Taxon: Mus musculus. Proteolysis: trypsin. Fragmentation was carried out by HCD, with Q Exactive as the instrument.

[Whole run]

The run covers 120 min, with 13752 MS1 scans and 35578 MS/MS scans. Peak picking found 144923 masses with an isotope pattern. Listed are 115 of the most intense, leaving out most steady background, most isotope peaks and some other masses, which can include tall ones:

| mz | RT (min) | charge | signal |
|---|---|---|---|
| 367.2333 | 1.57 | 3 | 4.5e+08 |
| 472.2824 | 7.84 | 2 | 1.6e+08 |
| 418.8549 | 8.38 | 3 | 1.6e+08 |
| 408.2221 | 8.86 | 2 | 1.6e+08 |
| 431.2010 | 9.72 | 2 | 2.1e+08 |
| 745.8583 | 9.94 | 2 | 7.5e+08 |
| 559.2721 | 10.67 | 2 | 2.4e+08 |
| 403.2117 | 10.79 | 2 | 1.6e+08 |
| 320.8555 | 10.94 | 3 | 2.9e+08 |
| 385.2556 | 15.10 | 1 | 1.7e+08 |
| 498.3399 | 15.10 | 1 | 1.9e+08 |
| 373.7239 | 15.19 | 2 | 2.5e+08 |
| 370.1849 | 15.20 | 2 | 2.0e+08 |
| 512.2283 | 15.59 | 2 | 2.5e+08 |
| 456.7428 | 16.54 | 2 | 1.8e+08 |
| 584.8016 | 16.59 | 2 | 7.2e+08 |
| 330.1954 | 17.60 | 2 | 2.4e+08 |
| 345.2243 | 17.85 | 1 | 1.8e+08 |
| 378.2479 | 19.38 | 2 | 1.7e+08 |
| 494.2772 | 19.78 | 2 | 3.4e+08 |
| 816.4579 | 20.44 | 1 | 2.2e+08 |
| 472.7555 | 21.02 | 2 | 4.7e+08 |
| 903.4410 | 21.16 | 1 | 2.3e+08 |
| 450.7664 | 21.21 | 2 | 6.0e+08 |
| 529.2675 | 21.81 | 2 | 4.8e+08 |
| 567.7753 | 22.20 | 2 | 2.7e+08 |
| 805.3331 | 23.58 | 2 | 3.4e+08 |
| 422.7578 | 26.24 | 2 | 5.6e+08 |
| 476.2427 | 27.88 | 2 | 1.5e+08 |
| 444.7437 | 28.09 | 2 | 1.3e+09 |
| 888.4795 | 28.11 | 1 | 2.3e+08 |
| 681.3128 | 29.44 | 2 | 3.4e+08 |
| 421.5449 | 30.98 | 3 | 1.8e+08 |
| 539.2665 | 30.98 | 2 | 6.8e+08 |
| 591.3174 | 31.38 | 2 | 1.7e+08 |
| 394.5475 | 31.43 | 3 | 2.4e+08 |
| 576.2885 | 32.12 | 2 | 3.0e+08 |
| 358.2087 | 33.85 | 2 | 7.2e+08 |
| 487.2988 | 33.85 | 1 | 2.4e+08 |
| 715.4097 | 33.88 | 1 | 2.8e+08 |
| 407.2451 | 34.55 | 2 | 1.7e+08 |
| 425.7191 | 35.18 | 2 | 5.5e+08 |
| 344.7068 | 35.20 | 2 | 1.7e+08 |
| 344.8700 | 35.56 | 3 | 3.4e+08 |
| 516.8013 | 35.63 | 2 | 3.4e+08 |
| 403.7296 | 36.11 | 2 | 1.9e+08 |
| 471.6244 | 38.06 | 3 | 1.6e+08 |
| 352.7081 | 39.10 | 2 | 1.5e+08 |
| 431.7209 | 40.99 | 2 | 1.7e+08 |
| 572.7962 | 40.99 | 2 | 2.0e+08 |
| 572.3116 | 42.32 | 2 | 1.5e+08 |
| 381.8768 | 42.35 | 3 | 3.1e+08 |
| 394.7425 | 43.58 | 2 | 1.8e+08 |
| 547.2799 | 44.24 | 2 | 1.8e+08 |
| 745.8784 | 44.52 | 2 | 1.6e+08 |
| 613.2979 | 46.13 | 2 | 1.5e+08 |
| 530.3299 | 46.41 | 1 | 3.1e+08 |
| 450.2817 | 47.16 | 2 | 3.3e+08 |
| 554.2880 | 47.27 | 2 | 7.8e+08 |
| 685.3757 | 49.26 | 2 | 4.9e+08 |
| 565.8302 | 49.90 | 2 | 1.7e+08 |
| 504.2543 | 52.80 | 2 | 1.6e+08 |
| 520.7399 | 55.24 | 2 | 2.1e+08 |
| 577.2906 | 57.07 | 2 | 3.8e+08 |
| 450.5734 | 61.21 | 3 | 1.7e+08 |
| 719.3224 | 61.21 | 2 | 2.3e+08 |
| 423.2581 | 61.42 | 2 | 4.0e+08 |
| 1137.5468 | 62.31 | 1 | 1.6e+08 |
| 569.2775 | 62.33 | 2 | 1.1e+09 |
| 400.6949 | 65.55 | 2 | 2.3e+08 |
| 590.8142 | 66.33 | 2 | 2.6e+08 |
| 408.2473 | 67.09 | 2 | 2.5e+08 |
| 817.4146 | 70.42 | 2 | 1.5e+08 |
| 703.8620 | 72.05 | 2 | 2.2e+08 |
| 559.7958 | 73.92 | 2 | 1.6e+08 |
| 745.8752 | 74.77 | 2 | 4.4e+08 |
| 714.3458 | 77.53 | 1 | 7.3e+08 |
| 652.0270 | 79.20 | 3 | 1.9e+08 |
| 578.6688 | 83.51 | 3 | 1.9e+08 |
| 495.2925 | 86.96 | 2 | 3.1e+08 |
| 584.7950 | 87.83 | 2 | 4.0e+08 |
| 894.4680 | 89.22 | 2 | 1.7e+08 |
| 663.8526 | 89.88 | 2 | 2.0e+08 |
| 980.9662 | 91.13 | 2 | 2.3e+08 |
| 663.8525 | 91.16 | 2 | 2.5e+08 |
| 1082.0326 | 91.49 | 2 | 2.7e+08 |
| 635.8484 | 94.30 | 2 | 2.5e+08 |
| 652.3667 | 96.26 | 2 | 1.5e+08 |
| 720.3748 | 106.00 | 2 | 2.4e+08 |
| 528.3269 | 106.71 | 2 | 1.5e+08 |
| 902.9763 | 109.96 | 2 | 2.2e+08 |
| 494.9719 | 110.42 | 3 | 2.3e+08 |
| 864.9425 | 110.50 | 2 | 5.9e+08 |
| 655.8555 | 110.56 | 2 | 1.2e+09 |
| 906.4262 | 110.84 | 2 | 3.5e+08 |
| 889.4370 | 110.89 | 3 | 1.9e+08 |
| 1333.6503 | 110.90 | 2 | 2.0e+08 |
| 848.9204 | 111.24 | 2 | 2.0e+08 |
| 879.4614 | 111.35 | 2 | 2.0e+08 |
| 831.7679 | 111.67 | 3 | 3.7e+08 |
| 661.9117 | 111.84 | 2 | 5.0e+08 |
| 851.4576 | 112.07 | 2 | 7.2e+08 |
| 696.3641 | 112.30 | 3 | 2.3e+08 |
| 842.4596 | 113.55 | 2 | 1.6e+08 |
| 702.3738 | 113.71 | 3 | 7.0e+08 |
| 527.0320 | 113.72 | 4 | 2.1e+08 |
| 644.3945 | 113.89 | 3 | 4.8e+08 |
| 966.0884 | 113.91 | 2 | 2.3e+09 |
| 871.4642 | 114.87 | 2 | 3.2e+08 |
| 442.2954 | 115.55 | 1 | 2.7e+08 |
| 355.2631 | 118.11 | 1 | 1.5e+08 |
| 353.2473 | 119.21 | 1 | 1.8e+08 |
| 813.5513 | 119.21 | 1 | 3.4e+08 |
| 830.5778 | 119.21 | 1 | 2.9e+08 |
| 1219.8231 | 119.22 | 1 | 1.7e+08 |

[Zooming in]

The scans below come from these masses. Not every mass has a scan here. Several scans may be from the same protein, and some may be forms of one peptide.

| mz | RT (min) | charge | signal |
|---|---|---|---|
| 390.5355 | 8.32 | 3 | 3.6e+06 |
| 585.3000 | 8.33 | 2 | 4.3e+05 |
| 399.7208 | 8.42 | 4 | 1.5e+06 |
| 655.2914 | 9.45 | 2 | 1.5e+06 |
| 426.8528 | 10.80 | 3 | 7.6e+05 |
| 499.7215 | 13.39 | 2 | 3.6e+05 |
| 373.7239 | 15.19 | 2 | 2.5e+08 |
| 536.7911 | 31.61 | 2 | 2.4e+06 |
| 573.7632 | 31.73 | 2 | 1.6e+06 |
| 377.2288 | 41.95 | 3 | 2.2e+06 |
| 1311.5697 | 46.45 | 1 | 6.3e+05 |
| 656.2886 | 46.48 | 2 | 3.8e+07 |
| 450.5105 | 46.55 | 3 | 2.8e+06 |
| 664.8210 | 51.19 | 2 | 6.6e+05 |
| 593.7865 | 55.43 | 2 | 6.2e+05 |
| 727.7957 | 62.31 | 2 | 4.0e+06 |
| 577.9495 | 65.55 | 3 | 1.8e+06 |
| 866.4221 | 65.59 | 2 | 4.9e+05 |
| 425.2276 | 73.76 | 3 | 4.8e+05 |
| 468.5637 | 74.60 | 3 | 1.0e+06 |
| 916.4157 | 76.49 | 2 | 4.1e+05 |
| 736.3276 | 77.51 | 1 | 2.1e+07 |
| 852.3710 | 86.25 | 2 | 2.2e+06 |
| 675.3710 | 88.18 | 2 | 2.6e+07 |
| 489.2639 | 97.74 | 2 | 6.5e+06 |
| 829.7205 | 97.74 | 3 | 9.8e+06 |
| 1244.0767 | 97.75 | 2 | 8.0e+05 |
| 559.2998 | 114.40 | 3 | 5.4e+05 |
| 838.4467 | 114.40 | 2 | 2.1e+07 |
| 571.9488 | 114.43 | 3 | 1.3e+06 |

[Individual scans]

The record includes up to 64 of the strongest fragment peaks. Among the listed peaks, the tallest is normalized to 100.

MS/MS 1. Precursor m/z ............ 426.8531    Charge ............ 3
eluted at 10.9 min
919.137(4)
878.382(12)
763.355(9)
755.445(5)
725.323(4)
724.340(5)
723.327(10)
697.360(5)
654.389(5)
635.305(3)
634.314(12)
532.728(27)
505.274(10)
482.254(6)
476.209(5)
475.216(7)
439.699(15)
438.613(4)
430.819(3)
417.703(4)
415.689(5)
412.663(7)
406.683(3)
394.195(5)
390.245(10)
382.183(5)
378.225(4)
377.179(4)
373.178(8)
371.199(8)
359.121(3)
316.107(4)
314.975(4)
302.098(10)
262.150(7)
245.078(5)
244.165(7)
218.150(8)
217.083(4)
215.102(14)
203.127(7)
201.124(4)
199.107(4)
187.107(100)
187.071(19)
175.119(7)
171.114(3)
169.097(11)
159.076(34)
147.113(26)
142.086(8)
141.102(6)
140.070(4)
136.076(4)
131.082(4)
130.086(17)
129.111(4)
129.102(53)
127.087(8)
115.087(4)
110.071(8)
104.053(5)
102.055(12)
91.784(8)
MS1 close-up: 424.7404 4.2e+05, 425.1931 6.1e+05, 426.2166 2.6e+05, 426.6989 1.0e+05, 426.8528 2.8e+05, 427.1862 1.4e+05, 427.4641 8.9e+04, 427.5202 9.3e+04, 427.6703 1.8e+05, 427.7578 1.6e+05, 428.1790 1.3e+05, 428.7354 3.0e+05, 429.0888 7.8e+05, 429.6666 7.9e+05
Best hit: DVDADEEDSRK - 0.99
Annotated peaks: 147.113 -> y1, 390.245 -> y3, 505.274 -> y4, 634.314 -> y5, 763.355 -> y6, 382.183 -> y6^2, 878.382 -> y7, 439.699 -> y7^2, 475.216 -> y8^2, 532.728 -> y9^2, 215.102 -> b2, 129.102 -> y1-H2O, 130.086 -> y1-NH3, 373.178 -> y6-H2O^2, 187.107 -> a2, 159.076 -> int DA-CO, 187.071 -> int DA, 217.083 -> int DE-CO, 245.078 -> int DE, 302.098 -> int DAD, 102.055 -> immonium E

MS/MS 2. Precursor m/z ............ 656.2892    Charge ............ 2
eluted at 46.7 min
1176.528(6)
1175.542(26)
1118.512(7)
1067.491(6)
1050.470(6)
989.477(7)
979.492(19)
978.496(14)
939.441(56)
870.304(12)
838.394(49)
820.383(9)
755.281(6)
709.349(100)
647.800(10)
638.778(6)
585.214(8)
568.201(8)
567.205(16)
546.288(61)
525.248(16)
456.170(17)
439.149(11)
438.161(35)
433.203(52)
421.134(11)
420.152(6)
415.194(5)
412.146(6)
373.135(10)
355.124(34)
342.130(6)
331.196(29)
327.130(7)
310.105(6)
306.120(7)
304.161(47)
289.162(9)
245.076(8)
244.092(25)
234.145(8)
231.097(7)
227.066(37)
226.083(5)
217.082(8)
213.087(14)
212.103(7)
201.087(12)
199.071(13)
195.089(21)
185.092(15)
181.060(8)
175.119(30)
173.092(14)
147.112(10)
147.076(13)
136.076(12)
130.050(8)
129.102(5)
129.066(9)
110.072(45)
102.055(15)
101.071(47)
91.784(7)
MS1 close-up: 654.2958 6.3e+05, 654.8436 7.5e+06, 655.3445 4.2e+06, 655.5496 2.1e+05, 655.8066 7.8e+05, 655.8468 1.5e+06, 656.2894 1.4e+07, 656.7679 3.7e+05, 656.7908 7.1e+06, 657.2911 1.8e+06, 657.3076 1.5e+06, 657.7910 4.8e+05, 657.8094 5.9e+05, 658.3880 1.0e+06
Best hit: EDQTEYLEER - 0.99
Annotated peaks: 175.119 -> y1, 304.161 -> y2, 433.203 -> y3, 546.288 -> y4, 709.349 -> y5, 838.394 -> y6, 939.441 -> y7, 1067.491 -> y8, 245.076 -> b2, 373.135 -> b3, 415.194 -> y3-H2O, 820.383 -> y6-H2O, 1050.470 -> y8-NH3, 525.248 -> y8-H2O^2, 227.066 -> b2-H2O, 355.124 -> b3-H2O, 456.170 -> b4-H2O, 585.214 -> b5-H2O, 102.055 -> a1, 217.082 -> a2, 213.087 -> int TE-H2O, 231.097 -> int TE, 244.092 -> int DQ, 101.071 -> immonium Q, 136.076 -> immonium Y

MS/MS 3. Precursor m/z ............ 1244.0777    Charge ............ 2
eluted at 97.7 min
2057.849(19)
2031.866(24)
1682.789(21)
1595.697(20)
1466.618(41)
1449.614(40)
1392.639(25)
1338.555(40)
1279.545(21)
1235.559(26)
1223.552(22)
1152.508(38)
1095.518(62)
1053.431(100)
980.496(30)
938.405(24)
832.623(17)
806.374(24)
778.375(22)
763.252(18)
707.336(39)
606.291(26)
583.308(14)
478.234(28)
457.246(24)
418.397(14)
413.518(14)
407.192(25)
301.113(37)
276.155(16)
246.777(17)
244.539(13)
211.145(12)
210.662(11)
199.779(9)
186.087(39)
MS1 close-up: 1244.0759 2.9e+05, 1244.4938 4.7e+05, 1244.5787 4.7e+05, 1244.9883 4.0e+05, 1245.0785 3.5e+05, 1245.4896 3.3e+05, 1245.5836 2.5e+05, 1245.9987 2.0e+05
Best hit: PIWTRNPDDITNEEYGEFYK - 0.90
Annotated peaks: 457.246 -> y3, 806.374 -> y6, 1279.545 -> y10, 1392.639 -> y11, 211.145 -> b2, 980.496 -> b8, 1095.518 -> b9, 1235.559 -> parent-NH3^2

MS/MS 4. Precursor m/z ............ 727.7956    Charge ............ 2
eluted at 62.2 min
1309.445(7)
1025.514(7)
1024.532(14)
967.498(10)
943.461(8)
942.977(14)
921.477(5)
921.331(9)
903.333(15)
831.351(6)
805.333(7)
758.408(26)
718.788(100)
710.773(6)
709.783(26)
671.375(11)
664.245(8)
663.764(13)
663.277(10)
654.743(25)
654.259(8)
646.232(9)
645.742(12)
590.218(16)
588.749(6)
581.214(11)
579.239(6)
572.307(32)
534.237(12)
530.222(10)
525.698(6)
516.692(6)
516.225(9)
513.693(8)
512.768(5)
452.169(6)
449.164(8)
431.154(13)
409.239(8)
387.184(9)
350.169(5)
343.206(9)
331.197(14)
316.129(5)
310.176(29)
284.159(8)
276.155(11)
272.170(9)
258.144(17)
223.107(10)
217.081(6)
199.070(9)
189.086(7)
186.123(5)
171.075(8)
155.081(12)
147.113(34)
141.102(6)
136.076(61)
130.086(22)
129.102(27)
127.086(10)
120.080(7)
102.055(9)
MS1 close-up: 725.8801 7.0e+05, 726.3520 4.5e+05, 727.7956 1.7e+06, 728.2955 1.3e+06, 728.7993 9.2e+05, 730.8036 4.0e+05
Best hit: EGLELPEDEEEK and a calcium ion in place of two protons (+37.947 Da), position not fixed by the fragments - 0.40; anything else - 0.60
Annotated peaks: 147.113 -> y1, 276.155 -> y2, 534.237 -> y4, 663.277 -> y11^2, 129.102 -> y1-H2O, 130.086 -> y1-NH3, 258.144 -> y2-H2O, 387.184 -> y3-H2O, 516.225 -> y4-H2O, 654.259 -> y11-H2O^2, 903.333 -> b8-H2O, 102.055 -> a1, 718.788 -> parent-H2O^2

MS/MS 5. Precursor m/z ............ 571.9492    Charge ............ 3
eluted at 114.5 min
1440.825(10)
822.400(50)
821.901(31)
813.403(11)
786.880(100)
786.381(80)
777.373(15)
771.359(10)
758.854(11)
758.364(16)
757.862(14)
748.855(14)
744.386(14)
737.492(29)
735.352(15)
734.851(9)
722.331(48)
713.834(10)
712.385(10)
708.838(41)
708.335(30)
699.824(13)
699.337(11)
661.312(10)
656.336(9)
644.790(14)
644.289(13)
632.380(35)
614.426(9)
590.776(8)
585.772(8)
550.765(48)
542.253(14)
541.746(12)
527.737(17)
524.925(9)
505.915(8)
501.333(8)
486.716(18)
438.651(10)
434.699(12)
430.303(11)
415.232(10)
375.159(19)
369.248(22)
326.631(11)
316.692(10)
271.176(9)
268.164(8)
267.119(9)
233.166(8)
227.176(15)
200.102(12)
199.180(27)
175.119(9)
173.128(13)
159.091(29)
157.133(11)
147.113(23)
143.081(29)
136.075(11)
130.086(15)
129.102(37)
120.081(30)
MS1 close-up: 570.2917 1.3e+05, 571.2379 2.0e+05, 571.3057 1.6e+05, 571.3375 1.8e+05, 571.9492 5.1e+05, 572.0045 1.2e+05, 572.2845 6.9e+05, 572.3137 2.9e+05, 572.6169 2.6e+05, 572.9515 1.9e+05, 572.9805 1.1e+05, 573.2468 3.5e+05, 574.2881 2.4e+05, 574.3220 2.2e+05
Best hit: AAGVSVEPFWPGLFAK plus a calcium ion in place of two protons (+37.947 Da), site not determined - 0.40; anything else - 0.60
Annotated peaks: 147.113 -> y1, 268.164 -> y5^2, 632.380 -> y6, 316.692 -> y6^2, 708.335 -> y12^2, 757.862 -> y13^2, 786.381 -> y14^2, 821.901 -> y15^2, 143.081 -> b2, 200.102 -> b3, 129.102 -> y1-H2O, 130.086 -> y1-NH3, 699.337 -> y12-H2O^2, 699.824 -> y12-NH3^2, 748.855 -> y13-H2O^2, 777.373 -> y14-H2O^2, 415.232 -> int PGLF, 120.081 -> immonium F, 159.091 -> immonium W, 708.838 -> y12^2 13C, 758.364 -> y13^2 13C, 786.880 -> y14^2 13C, 822.400 -> y15^2 13C

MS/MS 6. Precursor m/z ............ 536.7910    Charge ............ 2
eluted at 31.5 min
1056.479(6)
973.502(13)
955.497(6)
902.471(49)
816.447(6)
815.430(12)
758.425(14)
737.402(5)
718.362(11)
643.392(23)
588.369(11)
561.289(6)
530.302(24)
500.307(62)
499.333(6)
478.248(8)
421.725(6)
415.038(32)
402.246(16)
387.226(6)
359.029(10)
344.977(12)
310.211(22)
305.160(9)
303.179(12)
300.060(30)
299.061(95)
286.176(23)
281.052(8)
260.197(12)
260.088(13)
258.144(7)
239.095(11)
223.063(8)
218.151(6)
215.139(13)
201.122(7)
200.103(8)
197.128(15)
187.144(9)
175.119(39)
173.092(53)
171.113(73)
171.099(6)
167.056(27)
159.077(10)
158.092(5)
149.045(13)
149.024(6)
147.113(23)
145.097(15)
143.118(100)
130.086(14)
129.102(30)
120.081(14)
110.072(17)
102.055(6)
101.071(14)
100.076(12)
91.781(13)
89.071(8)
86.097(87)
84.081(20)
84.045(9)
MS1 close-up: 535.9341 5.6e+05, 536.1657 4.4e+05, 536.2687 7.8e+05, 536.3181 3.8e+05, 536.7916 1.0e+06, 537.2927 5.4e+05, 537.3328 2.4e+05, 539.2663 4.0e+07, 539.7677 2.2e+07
Best hit: VASGDLQVQR - 0.99
Annotated peaks: 175.119 -> y1, 303.179 -> y2, 402.246 -> y3, 530.302 -> y4, 643.392 -> y5, 758.425 -> y6, 815.430 -> y7, 902.471 -> y8, 973.502 -> y9, 171.113 -> b2, 258.144 -> b3, 158.092 -> y1-NH3, 955.497 -> y9-H2O, 478.248 -> y9-H2O^2, 143.118 -> a2, 260.088 -> int SGD, 84.045 -> immonium Q-NH3, 86.097 -> immonium L/I, 101.071 -> immonium Q

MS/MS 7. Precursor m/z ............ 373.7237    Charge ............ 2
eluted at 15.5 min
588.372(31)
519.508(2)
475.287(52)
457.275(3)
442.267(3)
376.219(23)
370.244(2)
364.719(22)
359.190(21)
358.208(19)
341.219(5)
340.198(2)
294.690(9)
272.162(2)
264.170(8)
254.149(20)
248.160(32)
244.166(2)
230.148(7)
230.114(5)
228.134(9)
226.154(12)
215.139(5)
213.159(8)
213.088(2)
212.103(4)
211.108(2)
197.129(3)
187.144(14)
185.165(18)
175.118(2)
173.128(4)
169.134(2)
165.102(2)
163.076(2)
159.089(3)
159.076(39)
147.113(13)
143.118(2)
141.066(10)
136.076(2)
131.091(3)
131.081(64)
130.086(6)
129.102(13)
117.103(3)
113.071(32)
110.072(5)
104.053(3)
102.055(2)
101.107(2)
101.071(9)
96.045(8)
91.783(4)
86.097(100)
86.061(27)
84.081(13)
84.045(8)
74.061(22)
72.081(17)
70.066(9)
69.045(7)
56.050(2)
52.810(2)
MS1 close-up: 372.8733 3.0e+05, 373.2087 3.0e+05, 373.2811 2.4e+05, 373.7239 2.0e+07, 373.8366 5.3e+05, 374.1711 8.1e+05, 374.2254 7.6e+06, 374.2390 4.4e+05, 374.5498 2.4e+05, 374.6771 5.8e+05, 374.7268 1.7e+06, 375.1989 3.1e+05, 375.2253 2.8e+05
Best hit: GTLVQTK - 0.80; anything else - 0.20
Annotated peaks: 147.113 -> y1, 248.160 -> y2, 376.219 -> y3, 475.287 -> y4, 588.372 -> y5, 294.690 -> y5^2, 159.076 -> b2, 272.162 -> b3, 129.102 -> y1-H2O, 130.086 -> y1-NH3, 230.148 -> y2-H2O, 358.208 -> y3-H2O, 359.190 -> y3-NH3, 457.275 -> y4-H2O, 141.066 -> b2-H2O, 254.149 -> b3-H2O, 131.081 -> a2, 244.166 -> a3, 364.719 -> parent-H2O^2, 185.165 -> int LV-CO, 187.144 -> int TL-CO, 197.129 -> int TL-H2O, 212.103 -> int QT-H2O, 213.159 -> int LV, 215.139 -> int TL, 228.134 -> int VQ, 230.114 -> int QT, 341.219 -> int LVQ, 442.267 -> int TLVQ, 72.081 -> immonium V, 74.061 -> immonium T, 84.045 -> immonium Q-NH3, 84.081 -> immonium K-NH3, 86.097 -> immonium L/I, 101.071 -> immonium Q, 101.107 -> immonium K

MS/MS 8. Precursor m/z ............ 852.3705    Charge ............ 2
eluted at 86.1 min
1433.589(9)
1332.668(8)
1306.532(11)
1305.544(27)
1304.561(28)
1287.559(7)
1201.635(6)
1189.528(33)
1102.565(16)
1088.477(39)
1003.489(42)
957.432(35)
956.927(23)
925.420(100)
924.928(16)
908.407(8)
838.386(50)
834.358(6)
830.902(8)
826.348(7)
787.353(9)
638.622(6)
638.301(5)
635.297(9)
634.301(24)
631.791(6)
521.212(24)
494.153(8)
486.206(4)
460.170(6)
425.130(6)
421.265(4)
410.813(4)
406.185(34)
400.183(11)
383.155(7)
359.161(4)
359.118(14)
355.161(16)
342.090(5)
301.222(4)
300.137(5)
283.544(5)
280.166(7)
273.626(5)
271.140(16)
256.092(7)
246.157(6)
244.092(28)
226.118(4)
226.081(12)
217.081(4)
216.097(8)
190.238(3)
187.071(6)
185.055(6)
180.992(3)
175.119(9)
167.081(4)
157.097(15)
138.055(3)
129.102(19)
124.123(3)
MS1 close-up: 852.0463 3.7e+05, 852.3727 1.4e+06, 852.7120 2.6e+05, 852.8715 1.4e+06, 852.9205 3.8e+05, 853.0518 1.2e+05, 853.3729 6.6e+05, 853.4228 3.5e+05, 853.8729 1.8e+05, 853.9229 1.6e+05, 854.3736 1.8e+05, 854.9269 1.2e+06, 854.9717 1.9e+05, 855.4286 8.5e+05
Best hit: GVNEDTYSGFLDC[Carbamidomethyl]AR - 0.99
Annotated peaks: 175.119 -> y1, 246.157 -> y2, 406.185 -> y3, 521.212 -> y4, 634.301 -> y5, 838.386 -> y7, 925.420 -> y8, 1088.477 -> y9, 1189.528 -> y10, 1304.561 -> y11, 1433.589 -> y12, 157.097 -> b2, 271.140 -> b3, 400.183 -> b4, 383.155 -> b4-NH3, 129.102 -> a2, 216.097 -> int NE-CO, 217.081 -> int DT, 226.081 -> int NE-H2O, 244.092 -> int NE, 359.118 -> int NED, 460.170 -> int NEDT
Likely interfering peptide: GESVMVVPTLSEEEAK/2 at m/z 852.92, with 187.071 -> b2, 1003.489 -> y9, 1102.565 -> y10, 1201.635 -> y11, 1332.668 -> y12

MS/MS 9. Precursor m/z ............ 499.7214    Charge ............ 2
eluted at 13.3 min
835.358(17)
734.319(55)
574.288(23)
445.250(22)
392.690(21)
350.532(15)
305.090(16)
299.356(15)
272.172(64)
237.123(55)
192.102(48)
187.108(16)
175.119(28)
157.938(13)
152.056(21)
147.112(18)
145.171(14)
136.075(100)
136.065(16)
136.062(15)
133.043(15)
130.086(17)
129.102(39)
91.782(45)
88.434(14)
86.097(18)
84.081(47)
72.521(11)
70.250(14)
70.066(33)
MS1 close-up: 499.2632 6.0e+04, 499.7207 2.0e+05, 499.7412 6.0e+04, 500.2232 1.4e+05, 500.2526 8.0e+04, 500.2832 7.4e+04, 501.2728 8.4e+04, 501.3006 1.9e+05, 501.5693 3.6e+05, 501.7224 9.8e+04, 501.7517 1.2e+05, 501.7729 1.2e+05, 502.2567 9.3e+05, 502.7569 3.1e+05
Best hit: YTC[Carbamidomethyl]EQAAR - 0.95
Annotated peaks: 175.119 -> y1, 445.250 -> y4, 574.288 -> y5, 734.319 -> y6, 835.358 -> y7, 237.123 -> a2, 133.043 -> immonium C(cam), 136.075 -> immonium Y

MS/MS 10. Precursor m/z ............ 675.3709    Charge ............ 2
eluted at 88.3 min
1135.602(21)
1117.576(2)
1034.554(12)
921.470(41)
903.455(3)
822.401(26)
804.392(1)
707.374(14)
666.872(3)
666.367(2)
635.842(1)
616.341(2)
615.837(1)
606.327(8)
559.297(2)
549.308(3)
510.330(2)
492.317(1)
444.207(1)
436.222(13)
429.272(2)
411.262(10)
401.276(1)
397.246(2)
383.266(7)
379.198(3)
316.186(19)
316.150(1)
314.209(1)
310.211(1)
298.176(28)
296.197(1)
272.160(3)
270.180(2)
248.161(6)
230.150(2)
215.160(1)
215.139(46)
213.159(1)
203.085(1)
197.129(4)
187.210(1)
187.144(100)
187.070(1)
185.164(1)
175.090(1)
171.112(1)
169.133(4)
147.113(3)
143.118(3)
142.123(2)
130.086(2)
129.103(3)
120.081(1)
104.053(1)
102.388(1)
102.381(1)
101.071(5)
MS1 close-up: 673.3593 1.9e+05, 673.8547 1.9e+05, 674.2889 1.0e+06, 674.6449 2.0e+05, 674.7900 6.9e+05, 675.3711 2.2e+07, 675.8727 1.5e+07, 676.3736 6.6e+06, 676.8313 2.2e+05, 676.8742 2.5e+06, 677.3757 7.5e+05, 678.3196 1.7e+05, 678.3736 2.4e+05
Best hit: TLTIVDTGIGMTK - 0.50; TLTLVDTGIGMTK - 0.50
The sequence fits with Ile and with Leu.
Annotated peaks (best match): 147.113 -> y1, 248.161 -> y2, 379.198 -> y3, 436.222 -> y4, 549.308 -> y5, 606.327 -> y6, 707.374 -> y7, 822.401 -> y8, 921.470 -> y9, 1034.554 -> y10, 1135.602 -> y11, 215.139 -> b2, 316.186 -> b3, 429.272 -> b4, 129.103 -> y1-H2O, 130.086 -> y1-NH3, 230.150 -> y2-H2O, 804.392 -> y8-H2O, 903.455 -> y9-H2O, 559.297 -> y11-H2O^2, 615.837 -> y12-H2O^2, 197.129 -> b2-H2O, 298.176 -> b3-H2O, 411.262 -> b4-H2O, 510.330 -> b5-H2O, 187.144 -> a2, 401.276 -> a4, 666.367 -> parent-H2O^2, 143.118 -> int GI-CO, 171.112 -> int GI, 185.164 -> int IV-CO, 213.159 -> int IV, 272.160 -> int TGI, 296.197 -> int TIV-H2O, 314.209 -> int TIV, 316.150 -> int VDT, 104.053 -> immonium M, 616.341 -> y12-H2O^2 13C, 666.872 -> parent-H2O^2 13C

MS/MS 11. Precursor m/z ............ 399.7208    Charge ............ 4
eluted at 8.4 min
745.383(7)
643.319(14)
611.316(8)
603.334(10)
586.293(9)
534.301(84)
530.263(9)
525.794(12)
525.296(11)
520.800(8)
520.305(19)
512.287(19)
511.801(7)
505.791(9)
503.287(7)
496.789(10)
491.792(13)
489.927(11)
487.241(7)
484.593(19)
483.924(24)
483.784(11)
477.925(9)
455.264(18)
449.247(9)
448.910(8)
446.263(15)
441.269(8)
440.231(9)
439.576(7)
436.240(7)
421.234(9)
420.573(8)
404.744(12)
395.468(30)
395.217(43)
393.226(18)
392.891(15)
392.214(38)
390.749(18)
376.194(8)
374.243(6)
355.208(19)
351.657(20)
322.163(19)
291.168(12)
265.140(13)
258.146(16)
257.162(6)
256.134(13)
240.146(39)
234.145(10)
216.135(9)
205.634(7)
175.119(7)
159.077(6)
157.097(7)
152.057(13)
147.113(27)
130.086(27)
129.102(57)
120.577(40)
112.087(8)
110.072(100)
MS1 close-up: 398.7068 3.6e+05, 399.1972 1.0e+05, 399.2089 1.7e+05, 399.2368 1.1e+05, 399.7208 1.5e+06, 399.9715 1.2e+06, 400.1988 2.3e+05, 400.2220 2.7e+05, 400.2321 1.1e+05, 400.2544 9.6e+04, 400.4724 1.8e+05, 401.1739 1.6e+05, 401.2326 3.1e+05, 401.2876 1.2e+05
Best hit: RPRPTTVTTGHTGSK - 0.99
Annotated peaks: 147.113 -> y1, 234.145 -> y2, 291.168 -> y3, 392.214 -> y4, 265.140 -> y5^2, 586.293 -> y6, 205.634 -> b3^2, 355.208 -> b6^2, 404.744 -> b7^2, 455.264 -> b8^2, 505.791 -> b9^2, 534.301 -> b10^2, 483.924 -> b14^3, 129.102 -> y1-H2O, 130.086 -> y1-NH3, 216.135 -> y2-H2O, 256.134 -> y5-H2O^2, 446.263 -> b8-H2O^2, 496.789 -> b9-H2O^2, 525.296 -> b10-H2O^2, 525.794 -> b10-NH3^2, 395.217 -> parent-H2O^4, 395.468 -> parent-NH3^4, 159.077 -> int TG, 110.072 -> immonium H, 112.087 -> immonium R-NH3

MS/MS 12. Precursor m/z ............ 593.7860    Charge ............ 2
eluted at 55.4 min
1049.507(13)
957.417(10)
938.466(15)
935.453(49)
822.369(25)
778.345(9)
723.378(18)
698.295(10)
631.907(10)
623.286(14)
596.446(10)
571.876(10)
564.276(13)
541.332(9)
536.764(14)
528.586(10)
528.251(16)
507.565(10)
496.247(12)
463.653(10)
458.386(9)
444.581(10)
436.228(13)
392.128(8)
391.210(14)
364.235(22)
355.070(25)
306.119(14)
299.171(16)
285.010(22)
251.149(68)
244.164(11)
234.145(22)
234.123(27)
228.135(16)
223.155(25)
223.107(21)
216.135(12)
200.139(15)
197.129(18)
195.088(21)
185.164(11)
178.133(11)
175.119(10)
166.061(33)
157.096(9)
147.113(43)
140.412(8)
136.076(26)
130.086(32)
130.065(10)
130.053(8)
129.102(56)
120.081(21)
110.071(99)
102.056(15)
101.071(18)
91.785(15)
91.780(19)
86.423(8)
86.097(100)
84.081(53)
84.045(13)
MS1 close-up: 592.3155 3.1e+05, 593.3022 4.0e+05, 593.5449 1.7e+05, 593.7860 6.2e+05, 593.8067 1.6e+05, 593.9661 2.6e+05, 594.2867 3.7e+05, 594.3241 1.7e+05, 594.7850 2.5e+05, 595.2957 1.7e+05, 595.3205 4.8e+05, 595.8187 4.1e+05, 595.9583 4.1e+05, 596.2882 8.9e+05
Best hit: HGELWC[Carbamidomethyl]AVSK - 0.75; anything else - 0.25
Annotated peaks: 147.113 -> y1, 234.145 -> y2, 564.276 -> y5, 1049.507 -> y9, 195.088 -> b2, 623.286 -> b5, 129.102 -> y1-H2O, 130.086 -> y1-NH3, 216.135 -> y2-H2O, 306.119 -> b3-H2O, 84.045 -> immonium E-H2O, 84.081 -> immonium K-NH3, 86.097 -> immonium L/I, 102.056 -> immonium E, 110.071 -> immonium H

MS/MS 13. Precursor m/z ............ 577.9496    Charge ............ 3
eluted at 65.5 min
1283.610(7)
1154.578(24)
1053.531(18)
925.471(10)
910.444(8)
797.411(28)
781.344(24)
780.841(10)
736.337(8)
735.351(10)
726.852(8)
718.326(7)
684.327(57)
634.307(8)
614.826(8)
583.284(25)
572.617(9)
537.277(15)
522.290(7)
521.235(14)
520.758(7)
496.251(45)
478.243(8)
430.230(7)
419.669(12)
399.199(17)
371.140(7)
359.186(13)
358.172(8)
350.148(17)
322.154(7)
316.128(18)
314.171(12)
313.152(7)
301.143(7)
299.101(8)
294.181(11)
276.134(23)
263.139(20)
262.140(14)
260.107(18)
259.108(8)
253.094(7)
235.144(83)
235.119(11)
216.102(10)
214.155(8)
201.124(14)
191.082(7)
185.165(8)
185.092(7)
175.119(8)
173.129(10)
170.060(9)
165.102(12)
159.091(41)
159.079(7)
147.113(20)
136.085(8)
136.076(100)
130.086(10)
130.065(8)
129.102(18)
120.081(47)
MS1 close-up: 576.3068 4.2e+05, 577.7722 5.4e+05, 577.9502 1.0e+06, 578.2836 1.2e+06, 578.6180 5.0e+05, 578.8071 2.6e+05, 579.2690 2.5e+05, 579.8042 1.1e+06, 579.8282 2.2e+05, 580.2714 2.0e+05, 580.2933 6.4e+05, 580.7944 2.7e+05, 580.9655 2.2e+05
Best hit: VYWETGAQITSPHDK - 0.99
Annotated peaks: 147.113 -> y1, 262.140 -> y2, 399.199 -> y3, 496.251 -> y4, 583.284 -> y5, 684.327 -> y6, 797.411 -> y7, 925.471 -> y8, 1053.531 -> y10, 1154.578 -> y11, 1283.610 -> y12, 735.351 -> y13^2, 263.139 -> b2, 736.337 -> b6, 129.102 -> y1-H2O, 130.086 -> y1-NH3, 478.243 -> y4-H2O, 718.326 -> b6-H2O, 726.852 -> b13-H2O^2, 235.144 -> a2, 185.092 -> int SP, 235.119 -> int PH, 253.094 -> int HD, 316.128 -> int WE, 322.154 -> int YW-CO, 350.148 -> int YW, 358.172 -> int TGAQ, 430.230 -> int QITS, 136.076 -> immonium Y, 159.091 -> immonium W

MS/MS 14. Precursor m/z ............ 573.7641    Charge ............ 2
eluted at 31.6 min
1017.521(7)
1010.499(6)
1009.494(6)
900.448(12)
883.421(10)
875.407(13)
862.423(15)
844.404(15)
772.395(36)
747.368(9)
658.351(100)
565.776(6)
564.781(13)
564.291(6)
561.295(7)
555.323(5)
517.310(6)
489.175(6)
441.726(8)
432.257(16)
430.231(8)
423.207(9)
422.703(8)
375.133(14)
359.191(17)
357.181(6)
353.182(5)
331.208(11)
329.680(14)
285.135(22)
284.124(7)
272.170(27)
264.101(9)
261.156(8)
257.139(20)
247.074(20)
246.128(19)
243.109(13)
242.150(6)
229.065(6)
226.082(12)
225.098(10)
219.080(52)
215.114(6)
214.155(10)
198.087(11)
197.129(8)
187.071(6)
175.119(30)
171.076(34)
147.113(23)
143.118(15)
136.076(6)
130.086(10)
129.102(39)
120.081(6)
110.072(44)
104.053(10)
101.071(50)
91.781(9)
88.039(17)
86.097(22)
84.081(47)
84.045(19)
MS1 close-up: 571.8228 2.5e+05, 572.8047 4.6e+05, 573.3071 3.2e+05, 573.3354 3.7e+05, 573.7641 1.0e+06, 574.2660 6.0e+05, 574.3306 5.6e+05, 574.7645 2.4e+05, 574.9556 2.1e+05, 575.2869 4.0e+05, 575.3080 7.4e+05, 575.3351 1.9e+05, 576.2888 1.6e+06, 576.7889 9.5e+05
Best hit: DMQNPETGVR - 0.99
Annotated peaks: 175.119 -> y1, 331.208 -> y3, 432.257 -> y4, 561.295 -> y5, 658.351 -> y6, 329.680 -> y6^2, 772.395 -> y7, 900.448 -> y8, 247.074 -> b2, 375.133 -> b3, 489.175 -> b4, 883.421 -> y8-NH3, 441.726 -> y8-H2O^2, 229.065 -> b2-H2O, 88.039 -> a1, 219.080 -> a2, 84.045 -> immonium E-H2O, 101.071 -> immonium Q, 104.053 -> immonium M

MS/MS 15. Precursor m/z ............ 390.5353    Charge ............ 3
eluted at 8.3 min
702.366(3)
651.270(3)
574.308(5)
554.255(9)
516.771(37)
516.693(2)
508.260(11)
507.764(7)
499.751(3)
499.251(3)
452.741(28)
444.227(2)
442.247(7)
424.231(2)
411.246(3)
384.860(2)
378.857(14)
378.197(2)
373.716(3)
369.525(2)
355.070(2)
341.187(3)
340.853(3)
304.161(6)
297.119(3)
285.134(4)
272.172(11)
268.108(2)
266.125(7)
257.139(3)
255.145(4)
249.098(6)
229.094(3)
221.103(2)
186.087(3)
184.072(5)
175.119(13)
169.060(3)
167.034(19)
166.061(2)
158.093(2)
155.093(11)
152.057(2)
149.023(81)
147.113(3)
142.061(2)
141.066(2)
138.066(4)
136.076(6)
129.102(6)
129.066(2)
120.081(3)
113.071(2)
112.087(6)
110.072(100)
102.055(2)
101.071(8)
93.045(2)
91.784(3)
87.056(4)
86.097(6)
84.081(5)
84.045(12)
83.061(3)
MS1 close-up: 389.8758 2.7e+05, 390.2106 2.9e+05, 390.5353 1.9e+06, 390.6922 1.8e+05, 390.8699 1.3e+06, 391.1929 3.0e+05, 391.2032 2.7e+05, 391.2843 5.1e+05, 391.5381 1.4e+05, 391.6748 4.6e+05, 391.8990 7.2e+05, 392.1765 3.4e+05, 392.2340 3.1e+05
Best hit: HQGQQYRPR - 0.99
Annotated peaks: 175.119 -> y1, 272.172 -> y2, 424.231 -> y6^2, 452.741 -> y7^2, 516.771 -> y8^2, 266.125 -> b2, 158.093 -> y1-NH3, 255.145 -> y2-NH3, 411.246 -> y3-NH3, 574.308 -> y4-NH3, 702.366 -> y5-NH3, 444.227 -> y7-NH3^2, 508.260 -> y8-NH3^2, 249.098 -> b2-NH3, 384.860 -> parent-NH3^3, 186.087 -> int QG, 84.045 -> immonium Q-NH3, 101.071 -> immonium Q, 110.072 -> immonium H, 112.087 -> immonium R-NH3, 136.076 -> immonium Y

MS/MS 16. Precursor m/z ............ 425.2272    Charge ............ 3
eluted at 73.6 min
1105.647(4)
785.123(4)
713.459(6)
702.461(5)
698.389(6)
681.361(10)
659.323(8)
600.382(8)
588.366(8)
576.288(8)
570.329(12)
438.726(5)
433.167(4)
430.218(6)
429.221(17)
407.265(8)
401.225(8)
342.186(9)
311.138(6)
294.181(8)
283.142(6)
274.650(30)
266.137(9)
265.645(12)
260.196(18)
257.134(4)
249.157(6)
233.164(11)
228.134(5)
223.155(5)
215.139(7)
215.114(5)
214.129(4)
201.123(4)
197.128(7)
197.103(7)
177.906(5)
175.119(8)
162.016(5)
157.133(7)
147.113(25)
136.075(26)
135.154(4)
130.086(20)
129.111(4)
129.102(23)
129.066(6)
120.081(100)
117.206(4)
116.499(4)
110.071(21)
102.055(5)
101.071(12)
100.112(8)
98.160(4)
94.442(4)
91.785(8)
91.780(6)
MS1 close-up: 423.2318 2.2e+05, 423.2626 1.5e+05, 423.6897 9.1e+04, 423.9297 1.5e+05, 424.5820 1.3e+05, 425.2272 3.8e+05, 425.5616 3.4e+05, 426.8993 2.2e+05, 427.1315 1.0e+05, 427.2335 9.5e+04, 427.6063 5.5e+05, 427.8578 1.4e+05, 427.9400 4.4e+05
Best hit: GRQSFQYFLK - 0.99
Annotated peaks: 147.113 -> y1, 260.196 -> y2, 407.265 -> y3, 570.329 -> y4, 698.389 -> y5, 214.129 -> b2, 342.186 -> b3, 429.221 -> b4, 215.114 -> b4^2, 576.288 -> b5, 129.102 -> y1-H2O, 130.086 -> y1-NH3, 681.361 -> y5-NH3, 197.103 -> b2-NH3, 401.225 -> a4, 283.142 -> int YF-CO, 311.138 -> int YF, 101.071 -> immonium Q, 120.081 -> immonium F, 136.075 -> immonium Y

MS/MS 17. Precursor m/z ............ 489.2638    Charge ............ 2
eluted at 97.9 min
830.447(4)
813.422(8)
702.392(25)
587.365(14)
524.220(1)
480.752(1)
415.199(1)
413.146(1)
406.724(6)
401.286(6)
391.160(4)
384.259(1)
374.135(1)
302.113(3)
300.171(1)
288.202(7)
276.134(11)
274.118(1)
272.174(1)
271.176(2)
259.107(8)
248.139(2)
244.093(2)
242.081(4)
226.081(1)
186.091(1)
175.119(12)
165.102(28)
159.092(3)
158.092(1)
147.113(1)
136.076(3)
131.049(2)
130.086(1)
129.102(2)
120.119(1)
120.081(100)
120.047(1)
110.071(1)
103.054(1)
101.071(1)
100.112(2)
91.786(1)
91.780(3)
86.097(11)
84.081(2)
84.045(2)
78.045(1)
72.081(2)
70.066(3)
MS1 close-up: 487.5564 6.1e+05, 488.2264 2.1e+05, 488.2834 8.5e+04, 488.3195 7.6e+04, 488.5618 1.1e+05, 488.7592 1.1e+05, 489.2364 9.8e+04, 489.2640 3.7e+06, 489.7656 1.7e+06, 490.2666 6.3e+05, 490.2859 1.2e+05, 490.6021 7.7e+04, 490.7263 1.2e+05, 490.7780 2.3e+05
Best hit: FQDWLLR - 0.99
Annotated peaks: 175.119 -> y1, 288.202 -> y2, 401.286 -> y3, 587.365 -> y4, 702.392 -> y5, 830.447 -> y6, 276.134 -> b2, 391.160 -> b3, 158.092 -> y1-NH3, 271.176 -> y2-NH3, 384.259 -> y3-NH3, 813.422 -> y6-NH3, 406.724 -> y6-H2O^2, 259.107 -> b2-NH3, 374.135 -> b3-NH3, 248.139 -> a2, 480.752 -> parent-NH3^2, 244.093 -> int QD, 272.174 -> int WL-CO, 274.118 -> int DW-CO, 300.171 -> int WL, 302.113 -> int DW, 415.199 -> int DWL, 84.045 -> immonium Q-NH3, 86.097 -> immonium L/I, 101.071 -> immonium Q, 120.081 -> immonium F, 159.092 -> immonium W

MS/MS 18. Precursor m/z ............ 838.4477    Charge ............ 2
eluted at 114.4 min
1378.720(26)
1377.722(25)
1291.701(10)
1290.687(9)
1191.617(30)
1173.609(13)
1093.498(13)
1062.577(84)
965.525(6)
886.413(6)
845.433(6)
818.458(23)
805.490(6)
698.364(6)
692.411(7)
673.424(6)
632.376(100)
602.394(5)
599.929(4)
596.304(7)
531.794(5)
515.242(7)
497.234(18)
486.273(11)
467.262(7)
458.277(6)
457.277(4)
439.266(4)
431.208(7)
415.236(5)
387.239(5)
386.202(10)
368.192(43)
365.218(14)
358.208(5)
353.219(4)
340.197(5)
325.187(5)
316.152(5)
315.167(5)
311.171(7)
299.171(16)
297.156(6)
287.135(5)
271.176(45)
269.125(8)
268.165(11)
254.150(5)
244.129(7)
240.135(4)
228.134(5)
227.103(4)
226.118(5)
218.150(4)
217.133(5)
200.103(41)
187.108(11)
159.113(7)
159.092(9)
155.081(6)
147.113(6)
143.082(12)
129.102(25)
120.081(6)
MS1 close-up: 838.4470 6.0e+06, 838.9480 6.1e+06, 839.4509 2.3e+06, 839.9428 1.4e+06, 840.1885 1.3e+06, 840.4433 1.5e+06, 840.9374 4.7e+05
Best hit: AAGVSVEPFWPGLFAK - 0.99
Annotated peaks: 147.113 -> y1, 218.150 -> y2, 365.218 -> y3, 632.376 -> y6, 818.458 -> y7, 965.525 -> y8, 1062.577 -> y9, 531.794 -> y9^2, 1191.617 -> y10, 1290.687 -> y11, 1377.722 -> y12, 143.082 -> b2, 200.103 -> b3, 299.171 -> b4, 386.202 -> b5, 129.102 -> y1-H2O, 1173.609 -> y10-H2O, 368.192 -> b5-H2O, 467.262 -> b6-H2O, 271.176 -> a4, 358.208 -> a5, 155.081 -> int PG, 159.113 -> int VS-CO, 187.108 -> int VS, 226.118 -> int GVS-H2O, 227.103 -> int EP, 228.134 -> int AGV, 244.129 -> int GVS, 268.165 -> int PGL, 315.167 -> int AGVS, 316.152 -> int SVE, 415.236 -> int PGLF, 431.208 -> int PFW, 486.273 -> int PGLFA, 698.364 -> int PFWPGL, 120.081 -> immonium F, 159.092 -> immonium W, 1291.701 -> y11 13C, 1378.720 -> y12 13C

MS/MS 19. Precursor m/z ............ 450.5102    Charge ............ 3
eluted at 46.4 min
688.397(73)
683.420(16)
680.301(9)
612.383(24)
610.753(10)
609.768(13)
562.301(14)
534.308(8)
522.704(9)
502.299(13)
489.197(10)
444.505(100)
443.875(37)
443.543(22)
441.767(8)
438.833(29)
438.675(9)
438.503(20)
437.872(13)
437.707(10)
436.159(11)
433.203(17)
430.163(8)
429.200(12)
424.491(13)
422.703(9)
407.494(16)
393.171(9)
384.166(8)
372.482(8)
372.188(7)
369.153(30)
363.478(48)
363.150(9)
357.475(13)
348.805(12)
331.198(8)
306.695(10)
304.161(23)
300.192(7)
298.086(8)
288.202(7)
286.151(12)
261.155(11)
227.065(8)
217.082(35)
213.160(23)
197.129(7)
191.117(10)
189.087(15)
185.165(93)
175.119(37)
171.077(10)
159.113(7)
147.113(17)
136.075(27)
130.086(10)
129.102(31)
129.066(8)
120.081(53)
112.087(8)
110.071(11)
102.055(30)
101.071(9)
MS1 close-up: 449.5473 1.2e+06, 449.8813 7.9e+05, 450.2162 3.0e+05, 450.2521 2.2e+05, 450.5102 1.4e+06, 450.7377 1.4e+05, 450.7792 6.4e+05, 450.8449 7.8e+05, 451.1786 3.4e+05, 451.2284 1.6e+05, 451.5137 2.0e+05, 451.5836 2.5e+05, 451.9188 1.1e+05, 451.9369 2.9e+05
Compared with scan 2, the neutral mass is about 37.94 Da heavier. Shared peaks include that scan's y1, y2 and y3.
Best hit: EDQTEYLEER with a calcium ion in place of two protons (+37.947 Da); the site is not settled - 0.75; anything else - 0.25
Annotated peaks: 175.119 -> y1, 304.161 -> y2, 433.203 -> y3, 438.675 -> y6^2, 489.197 -> y7^2, 369.153 -> y8^3, 407.494 -> y9^3, 286.151 -> y2-H2O, 430.163 -> y6-NH3^2, 227.065 -> b2-H2O, 102.055 -> a1, 217.082 -> a2, 444.505 -> parent-H2O^3, 101.071 -> immonium Q, 112.087 -> immonium R-NH3, 136.075 -> immonium Y

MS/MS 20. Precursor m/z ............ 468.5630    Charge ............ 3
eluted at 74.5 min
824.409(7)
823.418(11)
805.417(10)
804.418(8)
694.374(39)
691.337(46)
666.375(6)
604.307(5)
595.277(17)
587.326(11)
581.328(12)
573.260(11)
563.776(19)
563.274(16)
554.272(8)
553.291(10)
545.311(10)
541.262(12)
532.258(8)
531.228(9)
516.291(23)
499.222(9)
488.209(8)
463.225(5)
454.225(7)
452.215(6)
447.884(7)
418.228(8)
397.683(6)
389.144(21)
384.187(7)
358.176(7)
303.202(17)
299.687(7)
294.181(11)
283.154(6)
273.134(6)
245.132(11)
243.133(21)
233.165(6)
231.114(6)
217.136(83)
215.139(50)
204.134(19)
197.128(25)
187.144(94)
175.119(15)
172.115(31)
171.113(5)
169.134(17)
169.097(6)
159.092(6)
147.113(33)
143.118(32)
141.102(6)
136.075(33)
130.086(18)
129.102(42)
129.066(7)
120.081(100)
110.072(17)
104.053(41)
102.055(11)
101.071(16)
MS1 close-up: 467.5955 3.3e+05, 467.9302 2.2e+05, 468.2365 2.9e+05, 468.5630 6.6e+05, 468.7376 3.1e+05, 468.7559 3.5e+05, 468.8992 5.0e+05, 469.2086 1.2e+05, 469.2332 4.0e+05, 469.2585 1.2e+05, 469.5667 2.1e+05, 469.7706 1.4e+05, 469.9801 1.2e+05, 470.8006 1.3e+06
Best hit: TLTIVDTGIGM[Oxidation]TK with a calcium ion in place of two protons (+37.947 Da) (unlocalised) - 0.20; TLTLVDTGIGM[Oxidation]TK and a calcium ion in place of two protons (+37.947 Da), position not fixed by the fragments - 0.20; anything else - 0.60
The sequence fits with Ile and with Leu.
Annotated peaks (best match): 147.113 -> y1, 452.215 -> y4, 283.154 -> y5^2, 488.209 -> y9^2, 595.277 -> y11^2, 215.139 -> b2, 129.102 -> y1-H2O, 130.086 -> y1-NH3, 604.307 -> y6-H2O, 563.274 -> y11-CH4SO^2, 197.128 -> b2-H2O, 187.144 -> a2, 104.053 -> immonium M, 563.776 -> y11-CH4SO^2 13C

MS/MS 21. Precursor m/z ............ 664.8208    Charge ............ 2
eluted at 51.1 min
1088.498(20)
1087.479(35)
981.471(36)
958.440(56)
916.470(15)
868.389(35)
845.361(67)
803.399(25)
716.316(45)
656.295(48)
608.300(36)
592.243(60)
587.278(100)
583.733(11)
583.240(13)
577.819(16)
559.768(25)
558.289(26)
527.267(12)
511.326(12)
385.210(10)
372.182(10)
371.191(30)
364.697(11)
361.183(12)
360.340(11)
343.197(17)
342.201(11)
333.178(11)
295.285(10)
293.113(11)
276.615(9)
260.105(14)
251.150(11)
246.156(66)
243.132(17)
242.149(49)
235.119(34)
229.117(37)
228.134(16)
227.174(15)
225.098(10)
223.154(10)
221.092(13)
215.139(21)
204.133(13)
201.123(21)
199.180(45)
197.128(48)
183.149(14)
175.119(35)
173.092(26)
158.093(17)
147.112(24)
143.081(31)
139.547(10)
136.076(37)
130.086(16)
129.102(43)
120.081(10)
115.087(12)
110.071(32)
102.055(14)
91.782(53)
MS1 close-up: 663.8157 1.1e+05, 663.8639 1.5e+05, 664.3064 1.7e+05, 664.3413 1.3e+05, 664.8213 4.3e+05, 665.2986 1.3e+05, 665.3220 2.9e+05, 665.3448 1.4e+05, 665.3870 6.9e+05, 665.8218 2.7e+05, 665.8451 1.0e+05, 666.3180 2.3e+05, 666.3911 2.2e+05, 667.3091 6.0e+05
Best hit: AAVELEEPEDAR - 0.99
Annotated peaks: 175.119 -> y1, 246.156 -> y2, 361.183 -> y3, 587.278 -> y5, 716.316 -> y6, 845.361 -> y7, 958.440 -> y8, 1087.479 -> y9, 143.081 -> b2, 242.149 -> b3, 371.191 -> b4, 158.093 -> y1-NH3, 115.087 -> a2, 343.197 -> a4, 342.201 -> int VEL, 102.055 -> immonium E

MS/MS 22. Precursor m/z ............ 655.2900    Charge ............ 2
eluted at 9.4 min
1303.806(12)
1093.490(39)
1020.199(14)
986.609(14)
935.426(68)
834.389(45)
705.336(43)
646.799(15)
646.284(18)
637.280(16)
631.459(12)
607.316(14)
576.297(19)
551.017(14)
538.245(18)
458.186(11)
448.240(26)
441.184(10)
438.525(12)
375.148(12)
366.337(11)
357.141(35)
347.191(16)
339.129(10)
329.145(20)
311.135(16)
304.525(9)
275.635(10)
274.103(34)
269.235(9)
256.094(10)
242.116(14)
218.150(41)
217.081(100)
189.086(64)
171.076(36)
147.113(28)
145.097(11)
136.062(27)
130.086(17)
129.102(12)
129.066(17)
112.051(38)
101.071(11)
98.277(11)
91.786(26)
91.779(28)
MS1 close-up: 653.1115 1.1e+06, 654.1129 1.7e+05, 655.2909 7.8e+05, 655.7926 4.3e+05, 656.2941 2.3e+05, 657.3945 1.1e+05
Best hit: TN[Deamidated]GTTEEQTEAK - 0.98
Annotated peaks: 147.113 -> y1, 218.150 -> y2, 347.191 -> y3, 448.240 -> y4, 576.297 -> y5, 705.336 -> y6, 834.389 -> y7, 935.426 -> y8, 1093.490 -> y10, 217.081 -> b2, 274.103 -> b3, 375.148 -> b4, 129.102 -> y1-H2O, 130.086 -> y1-NH3, 538.245 -> y10-H2O^2, 256.094 -> b3-H2O, 357.141 -> b4-H2O, 458.186 -> b5-H2O, 189.086 -> a2, 646.284 -> parent-H2O^2, 101.071 -> immonium Q

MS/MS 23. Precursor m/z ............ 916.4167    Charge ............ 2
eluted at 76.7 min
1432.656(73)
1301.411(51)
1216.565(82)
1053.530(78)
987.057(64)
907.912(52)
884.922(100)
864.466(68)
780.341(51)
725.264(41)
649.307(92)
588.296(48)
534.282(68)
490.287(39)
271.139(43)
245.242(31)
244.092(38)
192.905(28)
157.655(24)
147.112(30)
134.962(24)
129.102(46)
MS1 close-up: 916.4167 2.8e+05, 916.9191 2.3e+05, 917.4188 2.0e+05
Compared with scan 8, the neutral mass is about 128.09 Da heavier. Shared peaks include scan 8's b3. Moved by the same mass: scan 8's y3 to 534.282 (y4 here), y4 to 649.307 (y5 here), y9 to 1216.565 (y10 here), y11 to 1432.656 (y12 here).
Best hit: GVNEDTYSGFLDC[Carbamidomethyl]ARK - 0.90
Annotated peaks: 147.112 -> y1, 534.282 -> y4, 649.307 -> y5, 1216.565 -> y10, 1432.656 -> y12, 271.139 -> b3, 129.102 -> a2, 907.912 -> parent-NH3^2, 244.092 -> int NE

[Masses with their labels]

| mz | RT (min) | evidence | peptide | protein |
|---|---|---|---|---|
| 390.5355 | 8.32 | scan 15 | HQGQQYRPR | Rgs9 |
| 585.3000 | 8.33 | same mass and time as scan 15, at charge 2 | HQGQQYRPR | Rgs9 |
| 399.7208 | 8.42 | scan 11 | RPRPTTVTTGHTGSK | Camk1d |
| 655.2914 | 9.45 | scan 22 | TN[Deamidated]GTTEEQTEAK | Lyar |
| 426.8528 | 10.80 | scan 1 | DVDADEEDSRK | Eif2s2 |
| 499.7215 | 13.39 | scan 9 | YTC[Carbamidomethyl]EQAAR | Camk1d |
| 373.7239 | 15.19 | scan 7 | GTLVQTK (uncertain) | H1-4 (or a close relative), if the peptide is right |
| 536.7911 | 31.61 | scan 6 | VASGDLQVQR | Igsf8 |
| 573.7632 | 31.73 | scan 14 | DMQNPETGVR | Rgs9 |
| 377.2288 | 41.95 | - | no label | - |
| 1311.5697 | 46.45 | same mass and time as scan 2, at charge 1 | EDQTEYLEER | Hsp90aa1 (or a close relative) |
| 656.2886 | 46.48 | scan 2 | EDQTEYLEER | Hsp90aa1 (or a close relative) |
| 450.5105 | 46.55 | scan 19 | EDQTEYLEER and a calcium ion in place of two protons (+37.947 Da), position not fixed by the fragments (uncertain) | Hsp90aa1 (or a close relative), if the peptide is right |
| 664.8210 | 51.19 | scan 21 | AAVELEEPEDAR | Prpf6 |
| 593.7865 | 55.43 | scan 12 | HGELWC[Carbamidomethyl]AVSK (uncertain) | Prpf6, if the peptide is right |
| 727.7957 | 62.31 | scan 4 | EGLELPEDEEEK and a calcium ion in place of two protons (+37.947 Da), position not fixed by the fragments (only a guess) | Hsp90aa1 (or a close relative), if the peptide is right |
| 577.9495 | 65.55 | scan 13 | VYWETGAQITSPHDK | Pgm2l1 |
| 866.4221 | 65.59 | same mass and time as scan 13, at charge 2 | VYWETGAQITSPHDK | Pgm2l1 |
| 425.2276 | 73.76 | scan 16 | GRQSFQYFLK | Rgs9 |
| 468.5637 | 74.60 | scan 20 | TLTIVDTGIGM[Oxidation]TK with a calcium ion in place of two protons (+37.947 Da) (unlocalised) (only a guess) | Hsp90aa1 (or a close relative), if the peptide is right |
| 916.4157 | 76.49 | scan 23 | GVNEDTYSGFLDC[Carbamidomethyl]ARK | Slc25a22 |
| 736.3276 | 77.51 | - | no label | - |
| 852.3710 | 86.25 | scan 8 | GVNEDTYSGFLDC[Carbamidomethyl]AR | Slc25a22 |
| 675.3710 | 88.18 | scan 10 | TLTIVDTGIGMTK (I or L uncertain) | Hsp90aa1 (or a close relative) |
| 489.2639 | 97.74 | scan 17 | FQDWLLR | Smim40-ps |
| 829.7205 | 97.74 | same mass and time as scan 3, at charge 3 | PIWTRNPDDITNEEYGEFYK | Hsp90aa1 |
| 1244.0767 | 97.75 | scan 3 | PIWTRNPDDITNEEYGEFYK | Hsp90aa1 |
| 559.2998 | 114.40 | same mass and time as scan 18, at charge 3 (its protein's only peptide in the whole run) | AAGVSVEPFWPGLFAK | Rplp1 (rests on one peptide) |
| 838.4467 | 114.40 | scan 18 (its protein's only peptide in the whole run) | AAGVSVEPFWPGLFAK | Rplp1 (rests on one peptide) |
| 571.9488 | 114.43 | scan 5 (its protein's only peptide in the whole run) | AAGVSVEPFWPGLFAK, carrying a calcium ion in place of two protons (+37.947 Da) at an undetermined site (only a guess) | Rplp1, if the peptide is right (rests on one peptide) |

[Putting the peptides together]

- Scans 2, 3 and 10: 3 peptides of Heat shock protein HSP 90-alpha (Hsp90aa1, P07901). These scans cover residues 88-100, 192-201 and 296-315 of its 733 residues. 2 of the peptides could also come from a close relative. Scans 4, 19 and 20 may belong here too.
- Scans 8 and 23: 2 peptides of Mitochondrial glutamate carrier 1 (Slc25a22, Q9D6M3). These scans cover residues 259-274 of its 323 residues.
- Scans 9 and 11: 2 peptides of Calcium/calmodulin-dependent protein kinase type 1D (Camk1d, Q8BW96). These scans cover residues 268-275 and 371-385 of its 385 residues.
- Scans 14, 15 and 16: 3 peptides of Regulator of G-protein signaling 9 (Rgs9, O54828). These scans cover residues 5-13, 26-35 and 309-318 of its 675 residues.